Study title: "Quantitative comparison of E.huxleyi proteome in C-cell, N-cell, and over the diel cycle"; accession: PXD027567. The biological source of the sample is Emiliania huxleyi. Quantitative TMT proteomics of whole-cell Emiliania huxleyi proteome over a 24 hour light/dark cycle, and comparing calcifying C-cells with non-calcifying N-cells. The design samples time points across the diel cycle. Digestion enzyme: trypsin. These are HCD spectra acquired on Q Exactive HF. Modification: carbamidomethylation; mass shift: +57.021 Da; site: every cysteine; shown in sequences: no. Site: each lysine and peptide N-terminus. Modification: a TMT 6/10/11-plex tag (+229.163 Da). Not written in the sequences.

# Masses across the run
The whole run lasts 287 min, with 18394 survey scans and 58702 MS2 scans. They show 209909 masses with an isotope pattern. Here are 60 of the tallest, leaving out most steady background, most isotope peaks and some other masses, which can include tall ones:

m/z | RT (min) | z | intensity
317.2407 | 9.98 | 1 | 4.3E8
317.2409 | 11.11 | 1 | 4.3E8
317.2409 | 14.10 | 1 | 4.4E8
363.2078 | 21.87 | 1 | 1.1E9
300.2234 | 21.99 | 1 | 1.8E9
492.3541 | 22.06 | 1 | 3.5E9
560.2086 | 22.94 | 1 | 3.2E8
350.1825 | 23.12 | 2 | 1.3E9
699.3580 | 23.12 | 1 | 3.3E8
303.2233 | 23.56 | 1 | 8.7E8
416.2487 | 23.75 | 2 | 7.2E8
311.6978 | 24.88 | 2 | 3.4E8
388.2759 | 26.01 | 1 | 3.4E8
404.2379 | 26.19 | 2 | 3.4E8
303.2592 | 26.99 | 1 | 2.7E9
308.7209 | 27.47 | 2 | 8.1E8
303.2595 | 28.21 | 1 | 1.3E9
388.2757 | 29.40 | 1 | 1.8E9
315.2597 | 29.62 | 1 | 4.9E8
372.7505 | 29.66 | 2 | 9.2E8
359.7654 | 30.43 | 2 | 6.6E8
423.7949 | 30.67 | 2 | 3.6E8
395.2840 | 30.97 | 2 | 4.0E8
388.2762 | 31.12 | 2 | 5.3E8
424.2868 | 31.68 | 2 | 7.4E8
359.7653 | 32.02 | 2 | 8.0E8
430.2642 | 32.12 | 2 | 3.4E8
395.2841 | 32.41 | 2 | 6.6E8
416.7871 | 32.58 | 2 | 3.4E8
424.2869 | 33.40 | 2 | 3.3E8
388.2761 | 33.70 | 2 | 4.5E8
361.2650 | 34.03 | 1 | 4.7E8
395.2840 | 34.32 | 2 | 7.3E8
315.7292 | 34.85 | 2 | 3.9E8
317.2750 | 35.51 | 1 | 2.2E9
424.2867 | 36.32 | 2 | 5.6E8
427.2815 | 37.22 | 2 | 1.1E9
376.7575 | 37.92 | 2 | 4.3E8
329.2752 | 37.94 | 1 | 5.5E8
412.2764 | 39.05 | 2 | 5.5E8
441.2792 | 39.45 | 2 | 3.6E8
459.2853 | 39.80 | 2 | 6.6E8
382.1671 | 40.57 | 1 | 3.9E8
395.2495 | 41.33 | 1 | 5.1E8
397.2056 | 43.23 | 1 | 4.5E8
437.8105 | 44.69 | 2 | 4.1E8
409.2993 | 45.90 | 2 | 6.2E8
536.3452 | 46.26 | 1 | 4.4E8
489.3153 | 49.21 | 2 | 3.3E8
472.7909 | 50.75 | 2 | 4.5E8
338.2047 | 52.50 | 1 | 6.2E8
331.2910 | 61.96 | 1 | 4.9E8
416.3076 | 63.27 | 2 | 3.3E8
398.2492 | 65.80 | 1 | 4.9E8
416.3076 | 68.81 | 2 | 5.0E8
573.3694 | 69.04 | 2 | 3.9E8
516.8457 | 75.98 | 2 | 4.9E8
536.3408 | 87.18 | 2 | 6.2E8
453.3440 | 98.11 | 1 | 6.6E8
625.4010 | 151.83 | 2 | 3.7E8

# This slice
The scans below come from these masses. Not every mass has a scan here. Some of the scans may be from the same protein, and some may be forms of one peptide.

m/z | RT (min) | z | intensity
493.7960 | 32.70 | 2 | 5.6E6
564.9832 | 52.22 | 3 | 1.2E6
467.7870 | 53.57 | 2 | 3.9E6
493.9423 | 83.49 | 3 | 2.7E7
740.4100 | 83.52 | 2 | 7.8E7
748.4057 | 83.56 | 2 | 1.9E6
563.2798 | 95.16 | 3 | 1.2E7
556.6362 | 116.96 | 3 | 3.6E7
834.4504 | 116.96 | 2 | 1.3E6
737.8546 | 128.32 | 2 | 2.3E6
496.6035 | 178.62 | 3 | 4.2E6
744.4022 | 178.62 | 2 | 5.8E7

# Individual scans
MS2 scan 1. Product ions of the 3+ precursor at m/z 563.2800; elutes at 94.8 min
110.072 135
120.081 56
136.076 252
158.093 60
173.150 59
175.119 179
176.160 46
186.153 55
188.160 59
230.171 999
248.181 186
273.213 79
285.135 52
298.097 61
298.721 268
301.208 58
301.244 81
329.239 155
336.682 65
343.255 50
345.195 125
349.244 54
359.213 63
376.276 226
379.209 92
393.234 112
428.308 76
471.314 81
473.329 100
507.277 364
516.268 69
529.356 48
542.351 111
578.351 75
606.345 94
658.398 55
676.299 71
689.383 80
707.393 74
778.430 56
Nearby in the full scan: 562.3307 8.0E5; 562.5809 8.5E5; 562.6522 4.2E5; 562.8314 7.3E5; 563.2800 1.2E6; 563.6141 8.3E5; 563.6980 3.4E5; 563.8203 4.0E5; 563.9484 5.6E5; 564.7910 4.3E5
Rank 1: YNVTAAYCHFGR
Assignment confidence: 0.99
Protein: methionine adenosyltransferase (EHUX00137_LOCUS9428, A0A7S3RWI7)
Ion assignments:
110.072 135 Imm-H
120.081 56 Imm-F
136.076 252 Imm-Y
158.093 60 y1-NH3
173.150 59 none
175.119 179 y1
176.160 46 none
186.153 55 none
188.160 59 none
230.171 999 whole tag
248.181 186 none
273.213 79 none
285.135 52 none
298.097 61 none
298.721 268 none
301.208 58 none
301.244 81 none
329.239 155 none
336.682 65 none
343.255 50 none
345.195 125 none
349.244 54 none
359.213 63 none
376.276 226 none
379.209 92 y3
393.234 112 b1
428.308 76 none
471.314 81 none
473.329 100 none
507.277 364 b2
516.268 69 y4
529.356 48 none
542.351 111 none
578.351 75 a3
606.345 94 b3
658.398 55 none
676.299 71 y5
689.383 80 b4-H2O
707.393 74 b4
778.430 56 b5

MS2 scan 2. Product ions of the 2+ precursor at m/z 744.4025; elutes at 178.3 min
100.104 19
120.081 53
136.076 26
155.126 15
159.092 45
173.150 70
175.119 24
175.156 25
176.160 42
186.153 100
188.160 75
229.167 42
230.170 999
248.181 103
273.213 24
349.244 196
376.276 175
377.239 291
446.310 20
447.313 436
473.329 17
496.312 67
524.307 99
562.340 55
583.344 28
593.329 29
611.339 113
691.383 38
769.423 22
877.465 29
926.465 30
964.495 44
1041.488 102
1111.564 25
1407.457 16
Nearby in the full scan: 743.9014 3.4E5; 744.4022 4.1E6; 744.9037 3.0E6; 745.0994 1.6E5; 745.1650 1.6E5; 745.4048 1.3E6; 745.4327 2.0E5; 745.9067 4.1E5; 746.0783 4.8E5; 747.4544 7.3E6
Rank 1: FFSWEDAK
Assignment confidence: 0.99
Protein: methionine adenosyltransferase (EHUX00137_LOCUS9428, A0A7S3RWI7)
Ion assignments:
100.104 19 none
120.081 53 Imm-F
136.076 26 none
155.126 15 none
159.092 45 Imm-W
173.150 70 none
175.119 24 none
175.156 25 none
176.160 42 none
186.153 100 none
188.160 75 none
229.167 42 none
230.170 999 whole tag
248.181 103 none
273.213 24 none
349.244 196 a1
376.276 175 y1
377.239 291 b1
446.310 20 none
447.313 436 y2
473.329 17 none
496.312 67 a2
524.307 99 b2
562.340 55 y3
583.344 28 a3
593.329 29 b3-H2O
611.339 113 b3
691.383 38 y4
769.423 22 none
877.465 29 y5
926.465 30 b5
964.495 44 y6
1041.488 102 b6
1111.564 25 y7
1407.457 16 none

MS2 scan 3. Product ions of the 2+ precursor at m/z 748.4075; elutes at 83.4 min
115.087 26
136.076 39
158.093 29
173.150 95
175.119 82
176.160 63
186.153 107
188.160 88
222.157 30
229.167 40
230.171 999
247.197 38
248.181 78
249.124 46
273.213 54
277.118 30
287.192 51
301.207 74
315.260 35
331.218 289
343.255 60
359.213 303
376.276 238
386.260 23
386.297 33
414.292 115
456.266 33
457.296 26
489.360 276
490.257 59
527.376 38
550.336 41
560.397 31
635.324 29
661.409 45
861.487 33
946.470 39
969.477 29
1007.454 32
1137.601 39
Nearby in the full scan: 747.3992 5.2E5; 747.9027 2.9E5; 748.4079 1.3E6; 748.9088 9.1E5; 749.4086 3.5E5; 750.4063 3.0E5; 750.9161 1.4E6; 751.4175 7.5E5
Rank 1: EP[Oxidation]YAEGDLK
Assignment confidence: 0.55
Protein: methionine adenosyltransferase (EHUX00137_LOCUS9428, A0A7S3RWI7), if the peptide is right
Ion assignments:
115.087 26 none
136.076 39 Imm-Y
158.093 29 none
173.150 95 none
175.119 82 none
176.160 63 none
186.153 107 none
188.160 88 none
222.157 30 none
229.167 40 none
230.171 999 whole tag
247.197 38 none
248.181 78 none
249.124 46 none
273.213 54 none
277.118 30 none
287.192 51 none
301.207 74 none
315.260 35 none
331.218 289 a1
343.255 60 none
359.213 303 b1
376.276 238 y1
386.260 23 none
386.297 33 none
414.292 115 none
456.266 33 none
457.296 26 none
489.360 276 y2
490.257 59 none
527.376 38 none
550.336 41 none
560.397 31 none
635.324 29 b3
661.409 45 y4
861.487 33 y6
946.470 39 none
969.477 29 none
1007.454 32 b7
1137.601 39 y8

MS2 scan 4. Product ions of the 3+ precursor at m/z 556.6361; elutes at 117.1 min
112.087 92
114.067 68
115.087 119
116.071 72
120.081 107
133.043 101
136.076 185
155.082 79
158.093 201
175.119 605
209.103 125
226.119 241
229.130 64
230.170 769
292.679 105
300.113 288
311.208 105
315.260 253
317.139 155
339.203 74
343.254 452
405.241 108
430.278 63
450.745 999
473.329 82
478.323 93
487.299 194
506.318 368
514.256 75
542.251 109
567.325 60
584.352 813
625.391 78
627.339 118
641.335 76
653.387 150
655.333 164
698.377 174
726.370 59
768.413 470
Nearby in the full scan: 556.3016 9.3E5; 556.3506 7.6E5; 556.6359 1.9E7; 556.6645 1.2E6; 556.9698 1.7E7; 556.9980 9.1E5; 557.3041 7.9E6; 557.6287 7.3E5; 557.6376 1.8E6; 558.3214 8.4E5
Rank 1: LYFDCRPGALAR
Assignment confidence: 0.99
Protein: methionine adenosyltransferase (EHUX00137_LOCUS9428, A0A7S3RWI7)
Ion assignments:
112.087 92 Imm-R-NH3
114.067 68 none
115.087 119 none
116.071 72 none
120.081 107 Imm-F
133.043 101 Imm-C(cam)
136.076 185 Imm-Y
155.082 79 internal PG
158.093 201 y1-NH3
175.119 605 y1
209.103 125 none
226.119 241 internal PGA
229.130 64 y2-NH3
230.170 769 whole tag
292.679 105 y6²⁺
300.113 288 none
311.208 105 none
315.260 253 a1
317.139 155 internal CR
339.203 74 internal PGAL
343.254 452 b1
405.241 108 none
430.278 63 y4
450.745 999 y8²⁺
473.329 82 none
478.323 93 a2
487.299 194 y5
506.318 368 b2
514.256 75 none
542.251 109 none
567.325 60 y6-NH3
584.352 813 y6
625.391 78 a3
627.339 118 none
641.335 76 none
653.387 150 b3
655.333 164 b9²⁺
698.377 174 none
726.370 59 none
768.413 470 b4

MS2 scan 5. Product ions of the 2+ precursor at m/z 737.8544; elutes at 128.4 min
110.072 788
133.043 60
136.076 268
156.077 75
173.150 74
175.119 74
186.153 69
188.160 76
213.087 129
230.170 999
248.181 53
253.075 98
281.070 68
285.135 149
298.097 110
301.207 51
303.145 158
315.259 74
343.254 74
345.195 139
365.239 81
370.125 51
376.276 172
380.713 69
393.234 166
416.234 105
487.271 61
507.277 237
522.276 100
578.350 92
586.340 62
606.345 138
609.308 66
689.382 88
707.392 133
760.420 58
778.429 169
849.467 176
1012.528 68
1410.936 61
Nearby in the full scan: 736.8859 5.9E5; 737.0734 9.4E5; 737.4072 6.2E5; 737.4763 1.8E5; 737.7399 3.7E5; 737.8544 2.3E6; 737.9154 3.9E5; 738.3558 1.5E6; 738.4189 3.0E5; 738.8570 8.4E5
Compared with scan 1, this peptide measures about 213.12 Da lighter. Shared peaks include that scan's b1, b2, b3, b4 and b5. Shifted by that mass: that scan's y4 to 303.145 (y2 here).
Rank 1: YNVTAAYCHF
Assignment confidence: 0.99
Protein: methionine adenosyltransferase (EHUX00137_LOCUS9428, A0A7S3RWI7)
Ion assignments:
110.072 788 Imm-H
133.043 60 Imm-C(cam)
136.076 268 Imm-Y
156.077 75 none
173.150 74 none
175.119 74 none
186.153 69 none
188.160 76 none
213.087 129 none
230.170 999 whole tag
248.181 53 none
253.075 98 none
281.070 68 none
285.135 149 y2-H2O
298.097 110 internal CH
301.207 51 none
303.145 158 y2
315.259 74 none
343.254 74 none
345.195 139 none
365.239 81 a1
370.125 51 none
376.276 172 none
380.713 69 none
393.234 166 b1
416.234 105 none
487.271 61 none
507.277 237 b2
522.276 100 none
578.350 92 a3
586.340 62 none
606.345 138 b3
609.308 66 none
689.382 88 b4-H2O
707.392 133 b4
760.420 58 b5-H2O
778.429 169 b5
849.467 176 b6
1012.528 68 b7
1410.936 61 none

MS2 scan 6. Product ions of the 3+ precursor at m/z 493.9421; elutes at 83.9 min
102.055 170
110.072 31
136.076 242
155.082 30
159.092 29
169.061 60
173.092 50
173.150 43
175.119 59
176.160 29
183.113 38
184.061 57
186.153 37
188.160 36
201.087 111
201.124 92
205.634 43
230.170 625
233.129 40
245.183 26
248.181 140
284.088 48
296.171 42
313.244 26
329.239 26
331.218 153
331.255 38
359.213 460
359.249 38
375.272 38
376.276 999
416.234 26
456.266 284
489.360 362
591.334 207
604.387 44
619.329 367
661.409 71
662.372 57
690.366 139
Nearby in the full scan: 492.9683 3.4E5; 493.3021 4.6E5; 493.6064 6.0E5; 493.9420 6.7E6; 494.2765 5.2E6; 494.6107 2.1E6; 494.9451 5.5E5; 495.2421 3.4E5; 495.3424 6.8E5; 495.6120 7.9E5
Rank 1: EPYAEGDLK
Assignment confidence: 0.99
Protein: methionine adenosyltransferase (EHUX00137_LOCUS9428, A0A7S3RWI7)
Ion assignments:
102.055 170 Imm-E
110.072 31 none
136.076 242 Imm-Y
155.082 30 none
159.092 29 none
169.061 60 none
173.092 50 internal AE-CO
173.150 43 none
175.119 59 none
176.160 29 none
183.113 38 none
184.061 57 none
186.153 37 none
188.160 36 none
201.087 111 internal AE
201.124 92 none
205.634 43 none
230.170 625 whole tag
233.129 40 none
245.183 26 y2²⁺
248.181 140 none
284.088 48 none
296.171 42 none
313.244 26 none
329.239 26 none
331.218 153 a1
331.255 38 none
359.213 460 b1
359.249 38 y1-NH3
375.272 38 none
376.276 999 y1
416.234 26 none
456.266 284 b2
489.360 362 y2
591.334 207 a3
604.387 44 y3
619.329 367 b3
661.409 71 y4
662.372 57 a4
690.366 139 b4

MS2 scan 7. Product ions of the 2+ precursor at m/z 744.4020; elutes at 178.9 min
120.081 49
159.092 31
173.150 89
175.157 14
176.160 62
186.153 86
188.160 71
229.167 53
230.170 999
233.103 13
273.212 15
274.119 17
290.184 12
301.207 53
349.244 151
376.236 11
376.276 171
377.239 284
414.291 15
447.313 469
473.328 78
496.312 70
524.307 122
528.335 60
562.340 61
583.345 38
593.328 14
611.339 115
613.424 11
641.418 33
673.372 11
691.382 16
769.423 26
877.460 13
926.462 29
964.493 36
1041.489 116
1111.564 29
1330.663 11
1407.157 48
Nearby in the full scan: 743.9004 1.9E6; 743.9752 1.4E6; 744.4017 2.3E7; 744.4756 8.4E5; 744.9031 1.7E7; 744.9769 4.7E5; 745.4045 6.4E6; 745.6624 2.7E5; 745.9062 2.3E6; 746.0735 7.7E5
Same precursor as scan 2. The peaks in common include scan 2's b6, y1, y2, y3, y4, y5, y6 and y7.
Rank 1: FFSWEDAK
Assignment confidence: 0.99
Protein: methionine adenosyltransferase (EHUX00137_LOCUS9428, A0A7S3RWI7)
Ion assignments:
120.081 49 Imm-F
159.092 31 Imm-W
173.150 89 none
175.157 14 none
176.160 62 none
186.153 86 none
188.160 71 none
229.167 53 none
230.170 999 whole tag
233.103 13 none
273.212 15 none
274.119 17 internal SW
290.184 12 none
301.207 53 none
349.244 151 a1
376.236 11 none
376.276 171 y1
377.239 284 b1
414.291 15 none
447.313 469 y2
473.328 78 none
496.312 70 a2
524.307 122 b2
528.335 60 none
562.340 61 y3
583.345 38 a3
593.328 14 b3-H2O
611.339 115 b3
613.424 11 none
641.418 33 none
673.372 11 y4-H2O
691.382 16 y4
769.423 26 none
877.460 13 y5
926.462 29 b5
964.493 36 y6
1041.489 116 b6
1111.564 29 y7
1330.663 11 none
1407.157 48 none

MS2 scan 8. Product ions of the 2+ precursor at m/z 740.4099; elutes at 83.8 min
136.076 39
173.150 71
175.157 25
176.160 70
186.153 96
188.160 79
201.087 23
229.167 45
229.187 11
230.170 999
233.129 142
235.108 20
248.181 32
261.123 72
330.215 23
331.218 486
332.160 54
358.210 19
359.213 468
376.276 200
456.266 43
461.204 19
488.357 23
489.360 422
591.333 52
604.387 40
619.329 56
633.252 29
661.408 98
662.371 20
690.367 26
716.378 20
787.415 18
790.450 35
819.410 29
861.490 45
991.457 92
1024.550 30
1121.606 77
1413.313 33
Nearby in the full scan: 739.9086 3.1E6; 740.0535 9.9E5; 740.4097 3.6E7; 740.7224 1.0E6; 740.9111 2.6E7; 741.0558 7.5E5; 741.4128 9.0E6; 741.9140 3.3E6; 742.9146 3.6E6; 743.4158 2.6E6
Same neutral mass as scan 6, at another charge and at about the same time. Shared peaks include scan 6's b1, b2, b3, b4, y1, y2, y3 and y4.
Rank 1: EPYAEGDLK
Assignment confidence: 0.99
Protein: methionine adenosyltransferase (EHUX00137_LOCUS9428, A0A7S3RWI7)
Ion assignments:
136.076 39 Imm-Y
173.150 71 none
175.157 25 none
176.160 70 none
186.153 96 none
188.160 79 none
201.087 23 internal AE
229.167 45 none
229.187 11 none
230.170 999 whole tag
233.129 142 internal PY-CO
235.108 20 internal YA
248.181 32 none
261.123 72 internal PY
330.215 23 none
331.218 486 a1
332.160 54 internal PYA
358.210 19 none
359.213 468 b1
376.276 200 y1
456.266 43 b2
461.204 19 internal PYAE
488.357 23 none
489.360 422 y2
591.333 52 a3
604.387 40 y3
619.329 56 b3
633.252 29 internal PYAEGD
661.408 98 y4
662.371 20 a4
690.367 26 b4
716.378 20 none
787.415 18 none
790.450 35 y5
819.410 29 b5
861.490 45 y6
991.457 92 b7
1024.550 30 y7
1121.606 77 y8
1413.313 33 none

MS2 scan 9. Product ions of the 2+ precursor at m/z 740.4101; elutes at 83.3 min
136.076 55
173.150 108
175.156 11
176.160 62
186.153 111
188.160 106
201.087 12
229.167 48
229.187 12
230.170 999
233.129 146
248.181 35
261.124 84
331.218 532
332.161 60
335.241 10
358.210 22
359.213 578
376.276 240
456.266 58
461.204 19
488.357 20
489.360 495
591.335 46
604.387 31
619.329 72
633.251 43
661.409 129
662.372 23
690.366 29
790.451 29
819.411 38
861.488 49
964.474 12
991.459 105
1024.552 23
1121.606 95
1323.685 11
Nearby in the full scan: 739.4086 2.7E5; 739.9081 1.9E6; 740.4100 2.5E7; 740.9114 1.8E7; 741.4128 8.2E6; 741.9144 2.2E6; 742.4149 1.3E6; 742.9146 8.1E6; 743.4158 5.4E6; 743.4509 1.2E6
The same precursor as scan 8. Shared peaks include that scan's y1, y2, y3, y4, y5, y6, y7 and y8.
Rank 1: EPYAEGDLK
Assignment confidence: 0.99
Protein: methionine adenosyltransferase (EHUX00137_LOCUS9428, A0A7S3RWI7)
Ion assignments:
136.076 55 Imm-Y
173.150 108 none
175.156 11 none
176.160 62 none
186.153 111 none
188.160 106 none
201.087 12 internal AE
229.167 48 none
229.187 12 none
230.170 999 whole tag
233.129 146 internal PY-CO
248.181 35 none
261.124 84 internal PY
331.218 532 a1
332.161 60 internal PYA
335.241 10 none
358.210 22 none
359.213 578 b1
376.276 240 y1
456.266 58 b2
461.204 19 internal PYAE
488.357 20 none
489.360 495 y2
591.335 46 a3
604.387 31 y3
619.329 72 b3
633.251 43 internal PYAEGD
661.409 129 y4
662.372 23 a4
690.366 29 b4
790.451 29 y5
819.411 38 b5
861.488 49 y6
964.474 12 none
991.459 105 b7
1024.552 23 y7
1121.606 95 y8
1323.685 11 none

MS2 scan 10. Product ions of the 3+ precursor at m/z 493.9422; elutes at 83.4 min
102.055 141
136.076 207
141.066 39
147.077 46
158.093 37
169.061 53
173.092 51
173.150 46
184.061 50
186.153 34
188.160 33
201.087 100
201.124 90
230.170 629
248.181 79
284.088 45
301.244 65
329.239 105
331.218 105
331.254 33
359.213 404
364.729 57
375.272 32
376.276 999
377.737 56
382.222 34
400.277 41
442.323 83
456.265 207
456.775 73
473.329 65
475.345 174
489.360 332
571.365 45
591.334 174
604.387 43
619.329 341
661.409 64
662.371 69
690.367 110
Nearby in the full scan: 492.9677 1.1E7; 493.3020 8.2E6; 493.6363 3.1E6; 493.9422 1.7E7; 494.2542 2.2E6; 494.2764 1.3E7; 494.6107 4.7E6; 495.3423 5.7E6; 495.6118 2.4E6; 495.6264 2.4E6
The same precursor as scan 6. Recurring here: that scan's b1, b2, b3, b4, y1, y2, y3 and y4.
Rank 1: EPYAEGDLK
Assignment confidence: 0.99
Protein: methionine adenosyltransferase (EHUX00137_LOCUS9428, A0A7S3RWI7)
Ion assignments:
102.055 141 Imm-E
136.076 207 Imm-Y
141.066 39 none
147.077 46 none
158.093 37 none
169.061 53 none
173.092 51 internal AE-CO
173.150 46 none
184.061 50 none
186.153 34 none
188.160 33 none
201.087 100 internal AE
201.124 90 none
230.170 629 whole tag
248.181 79 none
284.088 45 none
301.244 65 none
329.239 105 none
331.218 105 a1
331.254 33 none
359.213 404 b1
364.729 57 none
375.272 32 none
376.276 999 y1
377.737 56 none
382.222 34 none
400.277 41 none
442.323 83 none
456.265 207 b2
456.775 73 none
473.329 65 none
475.345 174 none
489.360 332 y2
571.365 45 none
591.334 174 a3
604.387 43 y3
619.329 341 b3
661.409 64 y4
662.371 69 a4
690.367 110 b4

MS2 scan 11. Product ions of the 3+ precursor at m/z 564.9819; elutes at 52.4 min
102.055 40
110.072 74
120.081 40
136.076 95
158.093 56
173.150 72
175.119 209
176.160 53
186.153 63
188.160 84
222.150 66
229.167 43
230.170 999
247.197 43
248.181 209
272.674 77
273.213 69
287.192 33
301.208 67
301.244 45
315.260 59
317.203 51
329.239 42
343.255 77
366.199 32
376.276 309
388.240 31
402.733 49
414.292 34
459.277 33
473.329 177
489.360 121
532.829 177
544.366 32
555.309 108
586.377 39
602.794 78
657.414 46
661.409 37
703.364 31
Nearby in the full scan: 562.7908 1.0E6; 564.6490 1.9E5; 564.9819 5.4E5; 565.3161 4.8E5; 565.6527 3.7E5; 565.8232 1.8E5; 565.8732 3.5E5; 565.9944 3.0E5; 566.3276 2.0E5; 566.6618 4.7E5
Relative to scan 9, the neutral mass is about 213.12 Da heavier. The peaks in common include that scan's y1, y2 and y4.
Rank 1: GREPYAEGDLK
Assignment confidence: 0.99
Protein: methionine adenosyltransferase (EHUX00137_LOCUS9428, A0A7S3RWI7)
Ion assignments:
102.055 40 Imm-E
110.072 74 none
120.081 40 none
136.076 95 Imm-Y
158.093 56 none
173.150 72 none
175.119 209 none
176.160 53 none
186.153 63 none
188.160 84 none
222.150 66 b2²⁺
229.167 43 none
230.170 999 whole tag
247.197 43 none
248.181 209 none
272.674 77 none
273.213 69 none
287.192 33 b1
301.208 67 none
301.244 45 none
315.260 59 none
317.203 51 none
329.239 42 none
343.255 77 none
366.199 32 none
376.276 309 y1
388.240 31 none
402.733 49 none
414.292 34 none
459.277 33 none
473.329 177 none
489.360 121 y2
532.829 177 none
544.366 32 none
555.309 108 b3-NH3
586.377 39 y3-H2O
602.794 78 b9²⁺
657.414 46 none
661.409 37 y4
703.364 31 none

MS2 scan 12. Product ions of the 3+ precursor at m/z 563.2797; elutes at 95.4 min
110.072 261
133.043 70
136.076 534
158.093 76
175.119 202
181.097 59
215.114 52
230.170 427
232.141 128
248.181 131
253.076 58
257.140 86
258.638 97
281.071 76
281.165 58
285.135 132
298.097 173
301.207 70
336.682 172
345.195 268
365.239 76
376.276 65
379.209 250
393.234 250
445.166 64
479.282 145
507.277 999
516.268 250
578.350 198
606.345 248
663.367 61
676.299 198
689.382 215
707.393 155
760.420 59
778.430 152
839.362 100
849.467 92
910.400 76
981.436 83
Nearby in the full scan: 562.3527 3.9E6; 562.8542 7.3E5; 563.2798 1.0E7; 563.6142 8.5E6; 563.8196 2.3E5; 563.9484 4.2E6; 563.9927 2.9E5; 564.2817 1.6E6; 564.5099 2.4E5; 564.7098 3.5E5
Same precursor as scan 1. The peaks in common include scan 1's b2, b3, b4, b5, y1, y3, y4 and y5.
Rank 1: YNVTAAYCHFGR
Assignment confidence: 0.99
Protein: methionine adenosyltransferase (EHUX00137_LOCUS9428, A0A7S3RWI7)
Ion assignments:
110.072 261 Imm-H
133.043 70 Imm-C(cam)
136.076 534 Imm-Y
158.093 76 y1-NH3
175.119 202 y1
181.097 59 none
215.114 52 y2-NH3
230.170 427 whole tag
232.141 128 y2
248.181 131 none
253.076 58 none
257.140 86 internal HF-CO
258.638 97 y4²⁺
281.071 76 none
281.165 58 none
285.135 132 internal HF
298.097 173 internal CH
301.207 70 none
336.682 172 none
345.195 268 none
365.239 76 a1
376.276 65 none
379.209 250 y3
393.234 250 b1
445.166 64 internal CHF
479.282 145 a2
507.277 999 b2
516.268 250 y4
578.350 198 a3
606.345 248 b3
663.367 61 none
676.299 198 y5
689.382 215 b4-H2O
707.393 155 b4
760.420 59 b5-H2O
778.430 152 b5
839.362 100 y6
849.467 92 b6
910.400 76 y7
981.436 83 y8

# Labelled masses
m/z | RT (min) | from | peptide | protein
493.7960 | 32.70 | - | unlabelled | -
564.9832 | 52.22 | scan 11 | GREPYAEGDLK | methionine adenosyltransferase (A0A7S3RWI7)
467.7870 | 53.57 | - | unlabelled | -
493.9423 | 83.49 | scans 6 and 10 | EPYAEGDLK | methionine adenosyltransferase (A0A7S3RWI7)
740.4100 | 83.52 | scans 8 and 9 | EPYAEGDLK | methionine adenosyltransferase (A0A7S3RWI7)
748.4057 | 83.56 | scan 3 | EP[Oxidation]YAEGDLK (uncertain) | methionine adenosyltransferase (A0A7S3RWI7), if the peptide is right
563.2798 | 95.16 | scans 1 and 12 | YNVTAAYCHFGR | methionine adenosyltransferase (A0A7S3RWI7)
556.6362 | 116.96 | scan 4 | LYFDCRPGALAR | methionine adenosyltransferase (A0A7S3RWI7)
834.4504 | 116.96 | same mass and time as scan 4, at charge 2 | LYFDCRPGALAR | methionine adenosyltransferase (A0A7S3RWI7)
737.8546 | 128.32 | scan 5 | YNVTAAYCHF | methionine adenosyltransferase (A0A7S3RWI7)
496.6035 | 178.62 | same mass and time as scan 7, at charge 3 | FFSWEDAK | methionine adenosyltransferase (A0A7S3RWI7)
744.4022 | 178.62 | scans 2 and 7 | FFSWEDAK | methionine adenosyltransferase (A0A7S3RWI7)

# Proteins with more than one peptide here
- Scans 1, 2, 4, 5, 6, 7, 8, 9, 10, 11 and 12: 6 peptides of methionine adenosyltransferase (EHUX00137_LOCUS9428, A0A7S3RWI7). These scans cover residues 415-426 and 435-463 of its 493 residues. Scan 3 may belong here too.